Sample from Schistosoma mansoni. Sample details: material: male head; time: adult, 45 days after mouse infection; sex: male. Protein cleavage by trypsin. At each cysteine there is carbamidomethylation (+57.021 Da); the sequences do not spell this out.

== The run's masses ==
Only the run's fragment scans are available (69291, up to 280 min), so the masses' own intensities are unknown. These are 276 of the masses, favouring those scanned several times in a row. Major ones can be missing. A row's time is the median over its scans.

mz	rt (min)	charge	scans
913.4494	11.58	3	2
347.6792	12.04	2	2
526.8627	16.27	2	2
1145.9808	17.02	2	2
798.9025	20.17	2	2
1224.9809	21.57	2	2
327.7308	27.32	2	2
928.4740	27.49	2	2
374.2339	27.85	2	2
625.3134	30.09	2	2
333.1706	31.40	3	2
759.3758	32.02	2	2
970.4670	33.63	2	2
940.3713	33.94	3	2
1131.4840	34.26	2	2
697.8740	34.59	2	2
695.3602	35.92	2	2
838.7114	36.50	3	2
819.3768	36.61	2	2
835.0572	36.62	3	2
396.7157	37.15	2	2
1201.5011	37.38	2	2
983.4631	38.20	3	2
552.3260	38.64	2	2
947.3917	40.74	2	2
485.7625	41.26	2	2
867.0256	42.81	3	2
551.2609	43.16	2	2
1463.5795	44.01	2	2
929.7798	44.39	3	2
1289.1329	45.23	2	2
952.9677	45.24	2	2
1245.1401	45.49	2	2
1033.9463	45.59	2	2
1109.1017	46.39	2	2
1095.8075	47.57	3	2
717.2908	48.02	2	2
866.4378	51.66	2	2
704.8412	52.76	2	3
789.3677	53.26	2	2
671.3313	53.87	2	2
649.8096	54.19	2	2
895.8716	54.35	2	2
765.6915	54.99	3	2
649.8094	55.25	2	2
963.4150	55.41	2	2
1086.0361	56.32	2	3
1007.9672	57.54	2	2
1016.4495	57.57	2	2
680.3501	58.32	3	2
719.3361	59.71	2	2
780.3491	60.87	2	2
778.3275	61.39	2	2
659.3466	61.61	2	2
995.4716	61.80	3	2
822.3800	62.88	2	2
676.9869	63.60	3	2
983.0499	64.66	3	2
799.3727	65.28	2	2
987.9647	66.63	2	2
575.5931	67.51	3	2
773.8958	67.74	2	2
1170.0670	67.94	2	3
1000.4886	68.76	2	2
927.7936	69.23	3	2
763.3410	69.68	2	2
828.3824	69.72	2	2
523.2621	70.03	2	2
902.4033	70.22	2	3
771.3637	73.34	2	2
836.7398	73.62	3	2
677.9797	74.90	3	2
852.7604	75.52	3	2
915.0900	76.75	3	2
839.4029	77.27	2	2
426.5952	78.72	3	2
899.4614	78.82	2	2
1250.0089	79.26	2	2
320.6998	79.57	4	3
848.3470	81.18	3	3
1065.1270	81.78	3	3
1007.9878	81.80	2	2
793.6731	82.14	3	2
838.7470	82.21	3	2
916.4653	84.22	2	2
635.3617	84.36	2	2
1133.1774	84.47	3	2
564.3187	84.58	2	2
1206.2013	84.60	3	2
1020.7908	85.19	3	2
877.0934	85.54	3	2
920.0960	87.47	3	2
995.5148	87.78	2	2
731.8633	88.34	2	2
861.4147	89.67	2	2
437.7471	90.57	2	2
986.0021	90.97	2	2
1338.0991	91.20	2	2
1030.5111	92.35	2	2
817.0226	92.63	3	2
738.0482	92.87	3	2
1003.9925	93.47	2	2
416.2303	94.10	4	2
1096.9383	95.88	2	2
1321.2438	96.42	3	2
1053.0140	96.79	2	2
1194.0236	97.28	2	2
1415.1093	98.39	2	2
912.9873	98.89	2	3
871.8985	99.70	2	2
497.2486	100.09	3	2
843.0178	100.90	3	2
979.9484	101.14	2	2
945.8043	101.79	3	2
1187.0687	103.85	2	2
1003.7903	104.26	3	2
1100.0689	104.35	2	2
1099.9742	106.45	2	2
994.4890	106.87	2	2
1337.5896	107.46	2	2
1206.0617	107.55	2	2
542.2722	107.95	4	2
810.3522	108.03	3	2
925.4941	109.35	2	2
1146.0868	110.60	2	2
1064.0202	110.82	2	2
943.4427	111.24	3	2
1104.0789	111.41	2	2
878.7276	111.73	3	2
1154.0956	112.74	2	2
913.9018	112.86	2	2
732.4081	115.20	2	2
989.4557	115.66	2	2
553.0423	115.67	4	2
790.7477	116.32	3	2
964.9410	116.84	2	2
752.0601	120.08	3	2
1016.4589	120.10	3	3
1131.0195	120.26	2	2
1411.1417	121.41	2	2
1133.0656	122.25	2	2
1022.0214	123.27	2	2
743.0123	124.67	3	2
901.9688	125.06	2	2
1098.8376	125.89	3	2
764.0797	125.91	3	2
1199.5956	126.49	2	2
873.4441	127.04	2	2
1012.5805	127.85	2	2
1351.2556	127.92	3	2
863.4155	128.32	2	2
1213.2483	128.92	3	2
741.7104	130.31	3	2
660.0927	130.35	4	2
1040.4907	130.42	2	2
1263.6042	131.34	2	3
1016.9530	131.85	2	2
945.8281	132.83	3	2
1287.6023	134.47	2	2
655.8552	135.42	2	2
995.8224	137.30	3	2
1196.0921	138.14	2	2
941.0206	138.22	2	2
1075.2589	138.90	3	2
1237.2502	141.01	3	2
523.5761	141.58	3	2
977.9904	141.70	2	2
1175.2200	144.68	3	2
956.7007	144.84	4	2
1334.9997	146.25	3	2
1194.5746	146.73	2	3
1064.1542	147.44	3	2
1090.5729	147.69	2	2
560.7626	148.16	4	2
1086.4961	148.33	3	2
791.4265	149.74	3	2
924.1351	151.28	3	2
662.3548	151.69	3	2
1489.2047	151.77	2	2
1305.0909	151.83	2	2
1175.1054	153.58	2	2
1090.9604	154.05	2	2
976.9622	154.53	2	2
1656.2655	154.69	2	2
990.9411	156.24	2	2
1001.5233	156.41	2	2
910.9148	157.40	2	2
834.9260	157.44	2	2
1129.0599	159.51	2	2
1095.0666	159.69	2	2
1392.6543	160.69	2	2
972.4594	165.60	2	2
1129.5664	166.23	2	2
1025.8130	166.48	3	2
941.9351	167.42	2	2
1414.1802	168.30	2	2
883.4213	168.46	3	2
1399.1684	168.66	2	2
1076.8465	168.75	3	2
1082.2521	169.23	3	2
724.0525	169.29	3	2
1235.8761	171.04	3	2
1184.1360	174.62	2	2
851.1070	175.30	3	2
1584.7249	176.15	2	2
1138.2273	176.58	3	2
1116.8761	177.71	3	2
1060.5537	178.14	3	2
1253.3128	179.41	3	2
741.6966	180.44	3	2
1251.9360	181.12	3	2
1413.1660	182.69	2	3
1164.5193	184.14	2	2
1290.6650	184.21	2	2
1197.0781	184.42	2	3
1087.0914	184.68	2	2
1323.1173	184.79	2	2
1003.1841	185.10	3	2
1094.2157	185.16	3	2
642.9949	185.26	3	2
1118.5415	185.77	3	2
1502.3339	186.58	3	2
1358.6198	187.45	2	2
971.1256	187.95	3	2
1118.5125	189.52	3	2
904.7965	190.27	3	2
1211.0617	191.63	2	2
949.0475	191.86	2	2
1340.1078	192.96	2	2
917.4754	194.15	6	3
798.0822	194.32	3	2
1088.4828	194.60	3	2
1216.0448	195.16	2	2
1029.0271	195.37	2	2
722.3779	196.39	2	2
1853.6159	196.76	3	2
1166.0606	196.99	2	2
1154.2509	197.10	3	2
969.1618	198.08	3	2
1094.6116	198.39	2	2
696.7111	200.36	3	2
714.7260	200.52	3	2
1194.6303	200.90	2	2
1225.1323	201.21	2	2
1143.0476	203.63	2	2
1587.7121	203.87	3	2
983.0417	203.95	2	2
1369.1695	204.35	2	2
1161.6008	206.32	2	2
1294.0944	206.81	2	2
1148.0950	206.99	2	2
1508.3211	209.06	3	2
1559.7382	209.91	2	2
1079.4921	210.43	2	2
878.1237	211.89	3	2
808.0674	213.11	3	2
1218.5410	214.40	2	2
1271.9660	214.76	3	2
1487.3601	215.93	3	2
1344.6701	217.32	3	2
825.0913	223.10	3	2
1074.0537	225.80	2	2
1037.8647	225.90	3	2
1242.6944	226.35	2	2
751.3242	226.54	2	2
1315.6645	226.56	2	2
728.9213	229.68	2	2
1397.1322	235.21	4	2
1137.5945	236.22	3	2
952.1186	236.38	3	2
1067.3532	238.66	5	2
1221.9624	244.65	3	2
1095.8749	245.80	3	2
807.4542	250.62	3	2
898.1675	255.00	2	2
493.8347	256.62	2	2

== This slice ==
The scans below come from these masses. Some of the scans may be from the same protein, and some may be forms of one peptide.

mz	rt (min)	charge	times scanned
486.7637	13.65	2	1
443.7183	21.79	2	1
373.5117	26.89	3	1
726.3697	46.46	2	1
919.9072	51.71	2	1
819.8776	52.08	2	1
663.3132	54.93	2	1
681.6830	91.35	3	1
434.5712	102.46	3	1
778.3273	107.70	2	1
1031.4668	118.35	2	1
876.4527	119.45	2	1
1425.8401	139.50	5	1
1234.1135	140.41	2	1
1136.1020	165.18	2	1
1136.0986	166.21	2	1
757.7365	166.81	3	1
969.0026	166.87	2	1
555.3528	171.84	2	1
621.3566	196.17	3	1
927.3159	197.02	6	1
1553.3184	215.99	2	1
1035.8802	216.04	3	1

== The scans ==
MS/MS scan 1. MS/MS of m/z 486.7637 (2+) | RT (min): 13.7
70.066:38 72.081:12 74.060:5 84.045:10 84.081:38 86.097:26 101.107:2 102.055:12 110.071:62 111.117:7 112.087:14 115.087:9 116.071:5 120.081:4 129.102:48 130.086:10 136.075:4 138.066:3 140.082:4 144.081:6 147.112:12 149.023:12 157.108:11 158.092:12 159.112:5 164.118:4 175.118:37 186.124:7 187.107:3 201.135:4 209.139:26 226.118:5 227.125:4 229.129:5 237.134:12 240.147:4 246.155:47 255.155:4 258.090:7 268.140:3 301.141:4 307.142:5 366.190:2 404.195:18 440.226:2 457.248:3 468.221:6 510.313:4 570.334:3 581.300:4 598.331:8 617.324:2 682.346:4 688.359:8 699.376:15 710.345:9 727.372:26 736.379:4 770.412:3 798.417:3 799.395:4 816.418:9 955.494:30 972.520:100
Proposed sequence: RQAELEAR
Conf.: firm
Not ruled out: none
Annotation: {"imm(E-H2O)": 84.045, "imm(L/I)": 86.097, "imm(E)": 102.055, "imm(R-NH3)": 112.087, "y1-H2O": 157.108, "y1-NH3": 158.092, "y1": 175.118, "y2-NH3": 229.129, "y2": 246.155, "b2-NH3": 268.140, "b4-NH3": 468.221, "a5": 570.334, "b5-NH3": 581.300, "b5": 598.331, "y5": 617.324, "y6": 688.359, "a6": 699.376, "b6-NH3": 710.345, "b6": 727.372, "a7": 770.412, "b7": 798.417, "y7-NH3": 799.395, "y7": 816.418, "prec": 972.520}

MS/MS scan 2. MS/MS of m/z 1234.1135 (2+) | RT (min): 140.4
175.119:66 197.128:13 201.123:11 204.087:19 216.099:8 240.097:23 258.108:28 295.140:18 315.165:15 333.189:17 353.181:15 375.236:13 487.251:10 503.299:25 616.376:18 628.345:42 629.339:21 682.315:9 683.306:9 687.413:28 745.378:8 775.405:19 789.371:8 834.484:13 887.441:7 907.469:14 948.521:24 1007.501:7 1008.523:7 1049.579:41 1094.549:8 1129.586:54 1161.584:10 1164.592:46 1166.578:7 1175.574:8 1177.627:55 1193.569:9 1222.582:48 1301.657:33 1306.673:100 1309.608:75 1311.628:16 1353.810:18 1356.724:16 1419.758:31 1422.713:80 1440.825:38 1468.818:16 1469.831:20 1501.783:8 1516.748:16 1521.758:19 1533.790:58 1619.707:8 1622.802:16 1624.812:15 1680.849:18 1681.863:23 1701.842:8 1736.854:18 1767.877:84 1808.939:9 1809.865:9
Proposed sequence: EQLSNQSFNIEQTNFAIQTVR
Conf.: firm
Not ruled out: none
Annotation: {"y1": 175.119, "internal LS": 201.123, "internal QS": 216.099, "b2-H2O": 240.097, "b2": 258.108, "internal LSN": 315.165, "b3-H2O": 353.181, "y3": 375.236, "y4": 503.299, "y5": 616.376, "b6-H2O": 682.315, "b6-NH3": 683.306, "y6": 687.413, "y7": 834.484, "y8": 948.521, "y9": 1049.579, "y10": 1177.627, "y11": 1306.673, "y12": 1419.758, "y13-NH3": 1516.748, "y13": 1533.790, "y14": 1680.849, "y14 M+1": 1681.863, "y15": 1767.877}

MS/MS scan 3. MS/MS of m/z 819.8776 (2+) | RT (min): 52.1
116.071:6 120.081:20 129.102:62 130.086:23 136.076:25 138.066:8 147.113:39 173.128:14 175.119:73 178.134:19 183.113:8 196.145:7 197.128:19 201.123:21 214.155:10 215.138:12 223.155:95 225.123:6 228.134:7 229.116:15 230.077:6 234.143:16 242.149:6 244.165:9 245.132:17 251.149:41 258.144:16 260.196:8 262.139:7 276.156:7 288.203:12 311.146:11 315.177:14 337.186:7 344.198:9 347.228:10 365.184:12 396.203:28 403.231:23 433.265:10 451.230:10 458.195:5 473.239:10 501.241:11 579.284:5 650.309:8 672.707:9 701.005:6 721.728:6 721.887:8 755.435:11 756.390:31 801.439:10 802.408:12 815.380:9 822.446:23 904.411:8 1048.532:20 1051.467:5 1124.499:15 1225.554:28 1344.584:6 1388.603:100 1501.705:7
Proposed sequence: HIYTGYGNTNDLDR
Conf.: firm
Not ruled out: none
Annotation: {"imm(Y)": 136.076, "y1": 175.119, "a2": 223.155, "b2": 251.149, "b3-H2O": 396.203, "y3": 403.231, "y8": 904.411, "y10": 1124.499, "y11": 1225.554, "y12": 1388.603, "y13": 1501.705}

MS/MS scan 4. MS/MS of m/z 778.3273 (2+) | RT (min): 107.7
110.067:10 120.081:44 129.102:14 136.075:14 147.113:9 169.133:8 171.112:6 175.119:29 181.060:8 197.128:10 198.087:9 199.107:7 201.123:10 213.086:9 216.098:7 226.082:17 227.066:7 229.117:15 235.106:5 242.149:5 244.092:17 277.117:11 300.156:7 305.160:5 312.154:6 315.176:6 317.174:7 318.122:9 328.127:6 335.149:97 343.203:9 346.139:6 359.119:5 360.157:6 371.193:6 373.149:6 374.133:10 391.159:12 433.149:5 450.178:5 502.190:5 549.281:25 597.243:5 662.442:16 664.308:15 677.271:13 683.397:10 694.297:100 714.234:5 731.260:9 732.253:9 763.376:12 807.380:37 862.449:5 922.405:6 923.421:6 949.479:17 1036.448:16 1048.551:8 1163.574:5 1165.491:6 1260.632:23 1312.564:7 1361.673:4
Proposed sequence: QDFENDIPFDCR
Conf.: firm
Not ruled out: none
Annotation: {"imm(F)": 120.081, "y1": 175.119, "internal DI-CO": 201.123, "a2": 216.098, "b2-H2O": 226.082, "b2-NH3": 227.066, "internal DI": 229.117, "b2": 244.092, "internal FE": 277.117, "y2-NH3": 318.122, "y2": 335.149, "internal END": 359.119, "internal PFD": 360.157, "b3-H2O": 373.149, "b3-NH3": 374.133, "b3": 391.159, "y3-NH3": 433.149, "y3": 450.178, "b4-H2O": 502.190, "y4": 597.243, "y5-NH3": 677.271, "y5": 694.297, "b6-H2O": 731.260, "b6-NH3": 732.253, "y6": 807.380, "y7": 922.405, "y8": 1036.448, "y9": 1165.491, "y10": 1312.564}

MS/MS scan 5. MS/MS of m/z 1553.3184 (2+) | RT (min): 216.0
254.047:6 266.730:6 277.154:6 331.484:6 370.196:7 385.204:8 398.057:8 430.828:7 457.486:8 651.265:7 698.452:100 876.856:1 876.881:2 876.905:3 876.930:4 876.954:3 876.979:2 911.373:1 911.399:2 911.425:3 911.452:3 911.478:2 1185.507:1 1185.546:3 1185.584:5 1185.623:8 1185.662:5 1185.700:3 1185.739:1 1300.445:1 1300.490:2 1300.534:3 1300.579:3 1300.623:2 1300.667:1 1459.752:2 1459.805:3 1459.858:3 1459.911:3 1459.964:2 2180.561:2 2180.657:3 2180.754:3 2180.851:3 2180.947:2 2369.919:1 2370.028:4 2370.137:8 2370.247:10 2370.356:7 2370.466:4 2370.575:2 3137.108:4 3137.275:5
Proposed sequence: YLGSLTTPPCTENVLWTVFIDPVLITR
Conf.: tentative
Not ruled out: none
Annotation: {"b2": 277.154, "y6": 698.452, "y20(2+)": 1185.623, "y12": 1459.805, "y20": 2370.247}

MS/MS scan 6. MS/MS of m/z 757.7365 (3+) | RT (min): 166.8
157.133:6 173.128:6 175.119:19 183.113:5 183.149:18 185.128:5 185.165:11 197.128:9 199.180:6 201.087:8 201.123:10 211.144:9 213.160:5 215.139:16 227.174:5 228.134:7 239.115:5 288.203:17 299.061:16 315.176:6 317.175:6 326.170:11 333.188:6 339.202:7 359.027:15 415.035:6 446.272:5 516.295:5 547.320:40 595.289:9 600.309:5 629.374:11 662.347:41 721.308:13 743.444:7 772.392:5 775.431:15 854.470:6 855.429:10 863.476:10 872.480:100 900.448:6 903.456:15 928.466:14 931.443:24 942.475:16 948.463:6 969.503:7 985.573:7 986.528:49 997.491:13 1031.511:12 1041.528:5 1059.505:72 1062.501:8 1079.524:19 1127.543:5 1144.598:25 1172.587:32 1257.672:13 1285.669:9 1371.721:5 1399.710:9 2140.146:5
Proposed sequence: MGDNFRPIQLLNPIDTLASR
Conf.: firm
Not ruled out: none
Annotation: {"internal LA-CO": 157.133, "y1": 175.119, "internal PI-CO": 183.149, "internal LA": 185.128, "internal TL-H2O": 197.128, "internal LL-CO": 199.180, "internal PI": 211.144, "internal TL": 215.139, "internal LL": 227.174, "internal LN": 228.134, "y3-H2O": 315.176, "internal PID": 326.170, "y3": 333.188, "internal PIQ": 339.202, "y4": 446.272, "y5": 547.320, "y6": 662.347, "b6": 721.308, "y7": 775.431, "y8-H2O": 854.470, "y8": 872.480, "a8": 903.456, "b8": 931.443, "y9-NH3": 969.503, "y9": 986.528, "a9": 1031.511, "b9": 1059.505, "a10": 1144.598, "b10": 1172.587, "a11": 1257.672, "b11": 1285.669, "a12": 1371.721, "b12": 1399.710, "y19": 2140.146}

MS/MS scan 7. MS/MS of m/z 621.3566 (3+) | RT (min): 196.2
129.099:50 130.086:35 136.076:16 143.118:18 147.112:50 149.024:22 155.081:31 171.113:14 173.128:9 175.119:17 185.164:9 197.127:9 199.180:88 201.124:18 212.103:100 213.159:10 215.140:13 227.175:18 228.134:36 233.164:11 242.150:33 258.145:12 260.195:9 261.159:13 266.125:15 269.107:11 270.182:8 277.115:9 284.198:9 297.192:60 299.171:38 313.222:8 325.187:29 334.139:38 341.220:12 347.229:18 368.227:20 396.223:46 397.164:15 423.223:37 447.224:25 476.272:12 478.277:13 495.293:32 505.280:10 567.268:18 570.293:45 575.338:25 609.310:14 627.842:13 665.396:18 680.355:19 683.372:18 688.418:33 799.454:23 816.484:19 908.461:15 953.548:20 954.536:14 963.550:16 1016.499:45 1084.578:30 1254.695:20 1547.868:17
Proposed sequence: PGGLAVLGIMHQIVESIK
Conf.: firm
Not ruled out: none
Annotation: {"y1-NH3": 130.086, "y1": 147.112, "b2": 155.081, "b3": 212.103, "internal GGL": 228.134, "internal GLA": 242.150, "y2": 260.195, "internal VLG": 270.182, "internal LAV": 284.198, "a4": 297.192, "internal GGLA": 299.171, "b4": 325.187, "internal QIV": 341.220, "y3": 347.229, "a5": 368.227, "b5": 396.223, "internal MHQ": 397.164, "y4": 476.272, "internal HQIV": 478.277, "b6": 495.293, "y5": 575.338, "y11(2+)": 627.842, "b8": 665.396, "y6": 688.418, "y7-NH3": 799.454, "y7": 816.484, "y8": 953.548, "y9": 1084.578, "y11": 1254.695}

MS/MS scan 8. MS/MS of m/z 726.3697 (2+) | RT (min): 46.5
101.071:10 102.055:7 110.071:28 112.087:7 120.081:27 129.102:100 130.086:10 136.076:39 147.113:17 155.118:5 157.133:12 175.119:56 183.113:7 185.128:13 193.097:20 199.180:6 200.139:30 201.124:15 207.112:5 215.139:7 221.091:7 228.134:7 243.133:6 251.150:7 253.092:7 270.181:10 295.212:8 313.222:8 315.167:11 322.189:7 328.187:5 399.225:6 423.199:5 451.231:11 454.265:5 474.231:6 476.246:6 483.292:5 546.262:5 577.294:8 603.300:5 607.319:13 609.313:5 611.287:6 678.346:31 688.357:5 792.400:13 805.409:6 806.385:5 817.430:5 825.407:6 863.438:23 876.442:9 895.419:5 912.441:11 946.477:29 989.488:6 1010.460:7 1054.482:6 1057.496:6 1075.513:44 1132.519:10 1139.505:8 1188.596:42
Proposed sequence: AKLEM[Oxidation]ANAGVFER
Conf.: firm
Not ruled out: none
Annotation: {"imm(E)": 102.055, "imm(R-NH3)": 112.087, "imm(F)": 120.081, "y1": 175.119, "b2-NH3": 183.113, "b2": 200.139, "internal AGV": 228.134, "b3-H2O": 295.212, "b3": 313.222, "y3": 451.231, "y5": 607.319, "y7": 792.400, "y8": 863.438, "y9-CH4SO": 946.477, "y9": 1010.460, "y10-CH4SO": 1075.513, "y10": 1139.505, "y11-CH4SO": 1188.596}

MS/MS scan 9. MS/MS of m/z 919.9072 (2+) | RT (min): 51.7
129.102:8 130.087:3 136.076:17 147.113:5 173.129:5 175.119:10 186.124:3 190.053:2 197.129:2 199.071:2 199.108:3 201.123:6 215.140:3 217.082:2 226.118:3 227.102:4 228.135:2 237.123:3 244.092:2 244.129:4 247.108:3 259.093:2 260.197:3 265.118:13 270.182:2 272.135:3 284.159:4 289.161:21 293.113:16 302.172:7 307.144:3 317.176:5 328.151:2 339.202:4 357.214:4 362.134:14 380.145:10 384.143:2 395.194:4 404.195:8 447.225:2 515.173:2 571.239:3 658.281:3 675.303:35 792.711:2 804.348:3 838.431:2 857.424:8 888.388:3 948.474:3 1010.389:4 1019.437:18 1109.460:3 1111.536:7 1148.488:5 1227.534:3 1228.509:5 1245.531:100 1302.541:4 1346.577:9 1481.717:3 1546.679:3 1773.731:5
Proposed sequence: YESLTPETNEPSSDNR
Conf.: firm
Not ruled out: none
Annotation: {"imm(Y)": 136.076, "internal SL-CO": 173.129, "y1": 175.119, "internal LT-H2O": 197.129, "internal ES-H2O": 199.071, "internal TP": 199.108, "internal SL": 201.123, "internal LT": 215.140, "internal ES": 217.082, "internal PE": 227.102, "internal NE": 244.092, "a2": 265.118, "y2-NH3": 272.135, "internal SLT-H2O": 284.159, "y2": 289.161, "b2": 293.113, "internal SLT": 302.172, "internal TPE": 328.151, "b3-H2O": 362.134, "b3": 380.145, "internal PETNE": 571.239, "y6-NH3": 658.281, "y6": 675.303, "y7": 804.348, "y9": 1019.437, "y10": 1148.488, "y11-H2O": 1227.534, "y11-NH3": 1228.509, "y11": 1245.531, "y12": 1346.577, "y14": 1546.679}

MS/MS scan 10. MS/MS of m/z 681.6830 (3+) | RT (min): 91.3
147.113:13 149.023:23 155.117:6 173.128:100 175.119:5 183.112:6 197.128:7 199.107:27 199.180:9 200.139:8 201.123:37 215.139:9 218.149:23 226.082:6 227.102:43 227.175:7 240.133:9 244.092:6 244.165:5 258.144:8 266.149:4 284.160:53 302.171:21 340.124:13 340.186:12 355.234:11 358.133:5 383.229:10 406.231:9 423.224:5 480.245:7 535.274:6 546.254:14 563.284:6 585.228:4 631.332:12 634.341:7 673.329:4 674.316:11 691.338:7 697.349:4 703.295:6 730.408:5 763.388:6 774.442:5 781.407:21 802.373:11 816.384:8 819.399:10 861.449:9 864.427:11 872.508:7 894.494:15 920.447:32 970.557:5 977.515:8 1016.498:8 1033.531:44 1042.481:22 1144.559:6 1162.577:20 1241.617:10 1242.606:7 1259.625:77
Proposed sequence: TISTAHRNIPTSNIQM[Oxidation]NK at M+1
Conf.: speculative
Not ruled out: TISTAHRNIPTSNIQM[Oxidation]N[Deamidated]K (speculative); TISTAHRN[Deamidated]IPTSNIQM[Oxidation]NK (speculative)
Annotation (top candidate): {"y1": 147.113, "b2-H2O": 197.128, "b2": 215.139, "b3-H2O": 284.160, "b3": 302.171, "b12-H2O(2+)": 631.332, "b8-NH3": 864.427, "b9-NH3": 977.515, "y10-NH3": 1144.559}

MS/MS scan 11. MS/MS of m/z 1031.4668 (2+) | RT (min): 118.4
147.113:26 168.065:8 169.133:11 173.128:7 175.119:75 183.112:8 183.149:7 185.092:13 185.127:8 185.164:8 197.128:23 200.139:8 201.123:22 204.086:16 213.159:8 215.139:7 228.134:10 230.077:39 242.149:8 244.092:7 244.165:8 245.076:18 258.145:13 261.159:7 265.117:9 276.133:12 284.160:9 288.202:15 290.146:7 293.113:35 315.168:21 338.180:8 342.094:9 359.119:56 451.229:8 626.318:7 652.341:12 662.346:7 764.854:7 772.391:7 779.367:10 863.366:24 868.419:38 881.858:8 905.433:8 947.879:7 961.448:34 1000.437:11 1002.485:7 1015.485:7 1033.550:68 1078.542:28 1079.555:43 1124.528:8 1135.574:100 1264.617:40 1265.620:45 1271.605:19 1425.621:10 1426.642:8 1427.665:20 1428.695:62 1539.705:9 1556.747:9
Proposed sequence: NDEFQYEGPLSENVTYR at M+1
Conf.: good
Not ruled out: none
Annotation: {"y1": 175.119, "b2": 230.077, "internal NVT": 315.168, "y2": 338.180, "b3-NH3": 342.094, "b3": 359.119, "y5": 652.341, "y7": 868.419, "y9": 1078.542, "y9 M+1": 1079.555, "y10": 1135.574, "y11": 1264.617, "y11 M+1": 1265.620}

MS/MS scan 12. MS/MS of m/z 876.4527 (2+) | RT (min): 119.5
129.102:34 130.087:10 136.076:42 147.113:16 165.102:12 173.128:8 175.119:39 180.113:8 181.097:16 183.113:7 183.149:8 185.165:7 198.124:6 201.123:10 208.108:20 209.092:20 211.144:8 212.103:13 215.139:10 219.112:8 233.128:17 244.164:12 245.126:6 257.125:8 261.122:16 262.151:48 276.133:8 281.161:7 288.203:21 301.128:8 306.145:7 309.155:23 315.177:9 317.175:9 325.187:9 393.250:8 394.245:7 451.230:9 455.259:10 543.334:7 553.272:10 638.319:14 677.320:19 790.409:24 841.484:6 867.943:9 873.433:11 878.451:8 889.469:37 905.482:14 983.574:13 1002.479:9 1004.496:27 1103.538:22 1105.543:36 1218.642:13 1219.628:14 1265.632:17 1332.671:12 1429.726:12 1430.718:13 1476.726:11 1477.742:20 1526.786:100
Proposed sequence: QPPPNLTDVISNVDSR
Conf.: firm
Not ruled out: none
Annotation: {"internal IS-CO": 173.128, "y1": 175.119, "internal IS-H2O": 183.113, "a2": 198.124, "internal IS": 201.123, "b2-H2O": 208.108, "b2-NH3": 209.092, "internal PN": 212.103, "internal LT": 215.139, "y2-NH3": 245.126, "y2": 262.151, "b3-NH3": 306.145, "internal PPN": 309.155, "internal PNL": 325.187, "y10(2+)": 553.272, "y6": 677.320, "y7": 790.409, "prec-NH3(2+)": 867.943, "y8": 889.469, "y9": 1004.496, "y10": 1105.543, "y11": 1218.642, "y12": 1332.671, "y13": 1429.726, "y13 M+1": 1430.718, "y14": 1526.786}

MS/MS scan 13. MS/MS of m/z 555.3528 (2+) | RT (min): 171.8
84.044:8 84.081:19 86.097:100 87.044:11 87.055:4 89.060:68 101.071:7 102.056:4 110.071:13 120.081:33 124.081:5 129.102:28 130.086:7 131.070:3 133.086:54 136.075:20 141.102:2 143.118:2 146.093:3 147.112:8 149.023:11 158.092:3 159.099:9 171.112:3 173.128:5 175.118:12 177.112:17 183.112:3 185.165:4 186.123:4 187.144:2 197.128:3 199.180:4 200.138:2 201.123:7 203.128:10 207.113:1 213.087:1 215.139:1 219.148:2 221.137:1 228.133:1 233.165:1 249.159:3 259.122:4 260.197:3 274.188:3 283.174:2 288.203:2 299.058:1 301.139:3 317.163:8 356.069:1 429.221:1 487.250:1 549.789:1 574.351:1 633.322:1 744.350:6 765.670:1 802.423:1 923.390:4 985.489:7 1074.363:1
Proposed sequence: none found

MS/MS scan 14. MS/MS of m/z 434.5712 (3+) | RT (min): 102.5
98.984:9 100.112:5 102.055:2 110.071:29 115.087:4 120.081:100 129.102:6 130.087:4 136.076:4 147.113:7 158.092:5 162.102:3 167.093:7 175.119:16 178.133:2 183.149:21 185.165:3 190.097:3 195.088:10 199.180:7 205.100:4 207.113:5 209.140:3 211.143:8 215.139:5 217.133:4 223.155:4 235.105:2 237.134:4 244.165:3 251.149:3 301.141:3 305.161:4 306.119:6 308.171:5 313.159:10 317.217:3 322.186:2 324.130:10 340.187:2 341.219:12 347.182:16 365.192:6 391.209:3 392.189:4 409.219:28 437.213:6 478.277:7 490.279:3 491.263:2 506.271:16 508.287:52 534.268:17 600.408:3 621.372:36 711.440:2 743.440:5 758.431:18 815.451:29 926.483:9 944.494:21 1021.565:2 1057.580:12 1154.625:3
Proposed sequence: FPLEGHIVSFR
Conf.: firm
Not ruled out: none
Annotation: {"imm(E)": 102.055, "imm(H)": 110.071, "imm(F)": 120.081, "y1-NH3": 158.092, "internal GH-CO": 167.093, "y1": 175.119, "internal PL-CO": 183.149, "internal GH": 195.088, "internal SF-CO": 207.113, "internal PL": 211.143, "a2": 217.133, "internal HI-CO": 223.155, "internal SF": 235.105, "internal HI": 251.149, "y2-NH3": 305.161, "internal EGH-H2O": 306.119, "internal GHI": 308.171, "y2": 322.186, "internal EGH": 324.130, "internal PLE": 340.187, "y3-H2O": 391.209, "y3-NH3": 392.189, "y3": 409.219, "internal LEGH": 437.213, "y4-H2O": 490.279, "y4-NH3": 491.263, "y4": 508.287, "internal PLEGH": 534.268, "y5": 621.372, "y6": 758.431, "y7": 815.451, "y8-H2O": 926.483, "y8": 944.494, "y9": 1057.580, "y10": 1154.625}

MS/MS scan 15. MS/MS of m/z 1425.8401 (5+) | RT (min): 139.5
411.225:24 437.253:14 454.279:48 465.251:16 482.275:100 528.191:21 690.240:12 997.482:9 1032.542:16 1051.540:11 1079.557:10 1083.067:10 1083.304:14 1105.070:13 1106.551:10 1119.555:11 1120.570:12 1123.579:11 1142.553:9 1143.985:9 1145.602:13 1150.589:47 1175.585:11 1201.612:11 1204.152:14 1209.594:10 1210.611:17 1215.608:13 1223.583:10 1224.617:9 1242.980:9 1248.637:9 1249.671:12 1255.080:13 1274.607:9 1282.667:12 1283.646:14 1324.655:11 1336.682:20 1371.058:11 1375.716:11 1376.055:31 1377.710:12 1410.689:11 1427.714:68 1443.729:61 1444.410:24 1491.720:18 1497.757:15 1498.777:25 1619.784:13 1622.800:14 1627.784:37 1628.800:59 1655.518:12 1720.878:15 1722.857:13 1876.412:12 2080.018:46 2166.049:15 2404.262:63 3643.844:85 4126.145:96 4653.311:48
Proposed sequence: no reliable match

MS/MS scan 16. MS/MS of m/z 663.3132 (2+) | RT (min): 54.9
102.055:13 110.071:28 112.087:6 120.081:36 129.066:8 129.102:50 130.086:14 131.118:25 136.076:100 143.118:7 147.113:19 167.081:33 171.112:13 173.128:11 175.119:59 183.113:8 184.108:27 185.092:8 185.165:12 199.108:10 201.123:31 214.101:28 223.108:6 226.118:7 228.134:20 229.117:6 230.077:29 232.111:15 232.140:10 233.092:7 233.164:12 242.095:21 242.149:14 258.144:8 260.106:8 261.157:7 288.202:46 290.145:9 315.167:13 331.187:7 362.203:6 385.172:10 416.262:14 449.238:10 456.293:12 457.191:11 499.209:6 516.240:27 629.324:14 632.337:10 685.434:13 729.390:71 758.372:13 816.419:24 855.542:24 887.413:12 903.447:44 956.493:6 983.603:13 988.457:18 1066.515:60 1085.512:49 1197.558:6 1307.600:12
Proposed sequence: QMYSSPSEAIGR
Conf.: firm
Not ruled out: none
Annotation: {"imm(E)": 102.055, "imm(R-NH3)": 112.087, "imm(Y)": 136.076, "y1": 175.119, "a2": 232.111, "y2": 232.140, "b2-H2O": 242.095, "internal AIG": 242.149, "b2": 260.106, "internal PSEA": 385.172, "y4": 416.262, "y6": 632.337, "y7": 729.390, "y8": 816.419, "y9": 903.447, "y10": 1066.515, "y11": 1197.558}

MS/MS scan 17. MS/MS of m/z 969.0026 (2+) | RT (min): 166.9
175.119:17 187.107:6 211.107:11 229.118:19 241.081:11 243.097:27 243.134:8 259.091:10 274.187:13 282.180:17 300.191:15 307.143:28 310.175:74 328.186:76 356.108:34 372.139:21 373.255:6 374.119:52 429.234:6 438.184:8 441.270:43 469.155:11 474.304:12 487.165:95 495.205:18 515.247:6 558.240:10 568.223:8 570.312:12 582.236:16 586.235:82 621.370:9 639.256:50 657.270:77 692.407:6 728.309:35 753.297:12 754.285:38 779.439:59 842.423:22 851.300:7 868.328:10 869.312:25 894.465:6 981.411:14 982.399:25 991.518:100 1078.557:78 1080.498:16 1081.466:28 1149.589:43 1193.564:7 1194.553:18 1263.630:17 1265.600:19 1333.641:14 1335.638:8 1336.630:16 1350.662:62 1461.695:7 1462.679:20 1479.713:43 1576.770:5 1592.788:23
Proposed sequence: unassigned

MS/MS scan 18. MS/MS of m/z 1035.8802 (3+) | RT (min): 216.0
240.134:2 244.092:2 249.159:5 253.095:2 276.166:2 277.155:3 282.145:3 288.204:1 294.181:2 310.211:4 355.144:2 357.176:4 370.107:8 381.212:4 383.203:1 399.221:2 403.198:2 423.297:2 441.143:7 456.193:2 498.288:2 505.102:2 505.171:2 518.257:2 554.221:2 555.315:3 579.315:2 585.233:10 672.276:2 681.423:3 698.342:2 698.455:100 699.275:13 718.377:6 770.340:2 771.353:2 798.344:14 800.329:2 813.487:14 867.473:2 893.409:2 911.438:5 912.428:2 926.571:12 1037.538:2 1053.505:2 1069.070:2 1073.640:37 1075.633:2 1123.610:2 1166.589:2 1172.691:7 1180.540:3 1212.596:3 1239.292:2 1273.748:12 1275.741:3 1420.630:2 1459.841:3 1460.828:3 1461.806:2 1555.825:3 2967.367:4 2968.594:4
Proposed sequence: YLGSLTTPPCTENVLWTVFIDPVLITR
Conf.: good
Not ruled out: none
Annotation: {"internal EN": 244.092, "a2": 249.159, "y2": 276.166, "b2": 277.155, "internal PVL": 310.211, "internal PPC": 355.144, "b4-H2O": 403.198, "internal PVLI": 423.297, "internal TPPC": 456.193, "internal CTEN": 505.171, "internal PPCTE": 585.233, "y6-NH3": 681.423, "y6": 698.455, "internal PPCTEN": 699.275, "b7-H2O": 718.377, "y7": 813.487, "y8": 926.571, "y9": 1073.640, "y10": 1172.691, "y11": 1273.748, "y12": 1459.841}

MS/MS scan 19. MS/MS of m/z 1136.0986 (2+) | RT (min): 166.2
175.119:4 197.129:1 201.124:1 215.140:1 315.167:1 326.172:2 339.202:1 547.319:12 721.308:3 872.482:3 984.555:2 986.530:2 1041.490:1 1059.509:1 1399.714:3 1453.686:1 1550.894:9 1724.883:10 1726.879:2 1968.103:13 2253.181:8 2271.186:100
Same neutral mass as scan 6, at another charge. Recurring here: scan 6's b6, b9, b12, y1, y5, y8 and y9.
Proposed sequence: MGDNFRPIQLLNPIDTLASR
Conf.: good
Not ruled out: none
Annotation: {"y1": 175.119, "internal PID": 326.172, "internal PIQ": 339.202, "y5": 547.319, "b6": 721.308, "y8": 872.482, "y17(2+)": 984.555, "y9": 986.530, "b9-H2O": 1041.490, "b9": 1059.509, "b12": 1399.714, "y14": 1550.894, "b15": 1724.883, "y17": 1968.103, "prec": 2271.186}

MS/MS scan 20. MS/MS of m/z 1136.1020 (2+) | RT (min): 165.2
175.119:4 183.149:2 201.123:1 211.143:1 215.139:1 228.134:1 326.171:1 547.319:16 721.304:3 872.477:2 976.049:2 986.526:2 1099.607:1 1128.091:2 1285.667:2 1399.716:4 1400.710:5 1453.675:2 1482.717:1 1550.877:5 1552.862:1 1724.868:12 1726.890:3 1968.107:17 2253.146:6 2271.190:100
The same neutral mass as scan 6, in a different charge state, but 2 min earlier. The peaks in common include scan 6's b6, b11, b12, y1, y5, y8 and y9.
Proposed sequence: MGDNFRPIQLLNPIDTLASR
Conf.: good
Not ruled out: none
Annotation: {"y1": 175.119, "internal PID": 326.171, "y5": 547.319, "b6": 721.304, "y8": 872.477, "y17-NH3(2+)": 976.049, "y9": 986.526, "y10": 1099.607, "b11": 1285.667, "b12": 1399.716, "b12 M+1": 1400.710, "y14": 1550.877, "b15": 1724.868, "y17": 1968.107, "prec": 2271.190}

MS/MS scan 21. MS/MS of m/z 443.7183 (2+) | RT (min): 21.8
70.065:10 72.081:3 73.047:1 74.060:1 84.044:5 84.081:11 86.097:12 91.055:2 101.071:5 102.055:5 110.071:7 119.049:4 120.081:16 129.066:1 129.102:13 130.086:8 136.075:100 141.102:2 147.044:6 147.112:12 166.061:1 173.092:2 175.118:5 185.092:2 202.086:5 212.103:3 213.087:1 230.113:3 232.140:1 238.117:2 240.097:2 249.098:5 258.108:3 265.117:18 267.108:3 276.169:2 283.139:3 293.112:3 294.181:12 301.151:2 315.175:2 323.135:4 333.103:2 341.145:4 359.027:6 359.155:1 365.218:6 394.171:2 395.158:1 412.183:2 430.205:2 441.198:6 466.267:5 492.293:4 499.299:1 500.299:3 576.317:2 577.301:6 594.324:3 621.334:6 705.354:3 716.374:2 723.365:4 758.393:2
Proposed sequence: YEQTAFK
Conf.: firm
Not ruled out: none
Annotation: {"imm(T)": 74.060, "imm(E-H2O)": 84.044, "imm(K-NH3)": 84.081, "imm(Q)": 101.071, "imm(E)": 102.055, "imm(F)": 120.081, "y1-H2O": 129.102, "y1-NH3": 130.086, "imm(Y)": 136.075, "y1": 147.112, "internal TA": 173.092, "internal QT-H2O": 212.103, "internal QT": 230.113, "internal EQ-H2O": 240.097, "internal EQ": 258.108, "a2": 265.117, "y2-H2O": 276.169, "internal QTA-H2O": 283.139, "b2": 293.112, "y2": 294.181, "internal QTA": 301.151, "internal EQT-H2O": 341.145, "internal EQT": 359.155, "y3": 365.218, "y4": 466.267, "y5-H2O": 576.317, "y5-NH3": 577.301, "y5": 594.324, "y6-H2O": 705.354, "y6": 723.365}

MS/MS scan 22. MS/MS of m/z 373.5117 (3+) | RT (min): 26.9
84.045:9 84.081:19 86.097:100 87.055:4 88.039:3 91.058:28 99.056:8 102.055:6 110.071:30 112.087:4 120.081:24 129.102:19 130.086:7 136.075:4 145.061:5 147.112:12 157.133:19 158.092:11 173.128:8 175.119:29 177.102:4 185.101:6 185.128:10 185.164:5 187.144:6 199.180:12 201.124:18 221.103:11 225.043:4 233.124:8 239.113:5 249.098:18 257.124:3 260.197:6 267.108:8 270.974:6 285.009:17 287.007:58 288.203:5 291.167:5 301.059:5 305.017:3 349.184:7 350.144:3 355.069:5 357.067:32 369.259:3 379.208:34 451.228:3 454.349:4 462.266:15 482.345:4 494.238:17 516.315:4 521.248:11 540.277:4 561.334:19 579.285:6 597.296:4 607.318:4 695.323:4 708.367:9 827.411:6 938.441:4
Proposed sequence: GSEHTIDGFR
Conf.: firm
Not ruled out: none
Annotation: {"imm(E-H2O)": 84.045, "imm(L/I)": 86.097, "imm(D)": 88.039, "imm(E)": 102.055, "imm(H)": 110.071, "imm(R-NH3)": 112.087, "imm(F)": 120.081, "b2": 145.061, "y1-NH3": 158.092, "y1": 175.119, "y3": 379.208, "y4": 494.238, "y5": 607.318, "y6": 708.367, "y7-H2O": 827.411}

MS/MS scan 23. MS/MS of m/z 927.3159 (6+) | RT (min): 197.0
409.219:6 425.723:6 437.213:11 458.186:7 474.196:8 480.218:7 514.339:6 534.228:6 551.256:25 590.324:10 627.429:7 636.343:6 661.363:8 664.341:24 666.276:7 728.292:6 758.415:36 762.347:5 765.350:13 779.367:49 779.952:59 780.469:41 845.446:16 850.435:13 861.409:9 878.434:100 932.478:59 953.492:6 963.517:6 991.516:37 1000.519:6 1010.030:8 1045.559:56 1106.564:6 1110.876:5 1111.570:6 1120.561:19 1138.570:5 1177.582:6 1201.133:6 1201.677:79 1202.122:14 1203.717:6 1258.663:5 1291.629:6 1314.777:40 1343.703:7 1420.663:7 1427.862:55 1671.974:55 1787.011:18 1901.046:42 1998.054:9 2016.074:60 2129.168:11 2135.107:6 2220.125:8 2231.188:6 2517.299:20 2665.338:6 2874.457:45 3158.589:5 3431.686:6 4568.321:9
Proposed sequence: unidentified

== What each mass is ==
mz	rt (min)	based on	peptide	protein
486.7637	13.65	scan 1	RQAELEAR	Secretory carrier-associated membrane protein (A0A3Q0KL87)
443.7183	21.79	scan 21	YEQTAFK	Carbonic anhydrase (A0A3Q0KSG2)
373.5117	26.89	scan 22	GSEHTIDGFR	Carbonic anhydrase (A0A3Q0KSG2)
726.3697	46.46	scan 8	AKLEM[Oxidation]ANAGVFER	Secretory carrier-associated membrane protein (A0A3Q0KL87)
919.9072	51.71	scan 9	YESLTPETNEPSSDNR	Secretory carrier-associated membrane protein (A0A3Q0KL87)
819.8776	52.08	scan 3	HIYTGYGNTNDLDR	Epsin 4/enthoprotin, putative (A0A3Q0KN75)
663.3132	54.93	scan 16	QMYSSPSEAIGR	Carbonic anhydrase (A0A3Q0KSG2)
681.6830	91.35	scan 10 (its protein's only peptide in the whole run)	TISTAHRNIPTSNIQM[Oxidation]NK at M+1 (only a guess)	Uncharacterized protein (A0A5K4FDA3), if the peptide is right (rests on one peptide)
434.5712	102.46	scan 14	FPLEGHIVSFR	Carbonic anhydrase (A0A3Q0KSG2)
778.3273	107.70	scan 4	QDFENDIPFDCR	Secretory carrier-associated membrane protein (A0A3Q0KL87)
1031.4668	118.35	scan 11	NDEFQYEGPLSENVTYR at M+1	PDZ domain-containing protein (A0A5K4F5C9)
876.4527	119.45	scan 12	QPPPNLTDVISNVDSR	Charged multivesicular body protein 5 (A0A3Q0KC76)
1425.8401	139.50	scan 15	unknown	-
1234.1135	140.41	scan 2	EQLSNQSFNIEQTNFAIQTVR	Charged multivesicular body protein 5 (A0A3Q0KC76)
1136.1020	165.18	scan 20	MGDNFRPIQLLNPIDTLASR	Carbonic anhydrase (A0A3Q0KSG2)
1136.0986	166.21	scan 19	MGDNFRPIQLLNPIDTLASR	Carbonic anhydrase (A0A3Q0KSG2)
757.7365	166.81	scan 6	MGDNFRPIQLLNPIDTLASR	Carbonic anhydrase (A0A3Q0KSG2)
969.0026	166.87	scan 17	unknown	-
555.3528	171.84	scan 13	unknown	-
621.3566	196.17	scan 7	PGGLAVLGIMHQIVESIK	Carbonic anhydrase (A0A3Q0KSG2)
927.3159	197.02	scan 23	unknown	-
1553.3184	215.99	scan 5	YLGSLTTPPCTENVLWTVFIDPVLITR (uncertain)	Carbonic anhydrase (A0A3Q0KSG2), if the peptide is right
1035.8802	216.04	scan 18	YLGSLTTPPCTENVLWTVFIDPVLITR	Carbonic anhydrase (A0A3Q0KSG2)

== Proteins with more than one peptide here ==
- Scans 1, 4, 8 and 9: 4 peptides of Secretory carrier-associated membrane protein (A0A3Q0KL87). These scans cover residues 22-37, 77-84, 126-137 and 292-304 of its 312 residues.
- Scans 2 and 12: 2 peptides of Charged multivesicular body protein 5 (A0A3Q0KC76). These scans cover residues 12-27 and 80-100 of its 224 residues.
- Scans 6, 7, 14, 16, 18, 19, 20, 21 and 22: 7 peptides of Carbonic anhydrase (A0A3Q0KSG2). These scans cover residues 127-147, 149-185, 226-252 and 272-291 of its 323 residues. Scan 5 may belong here too.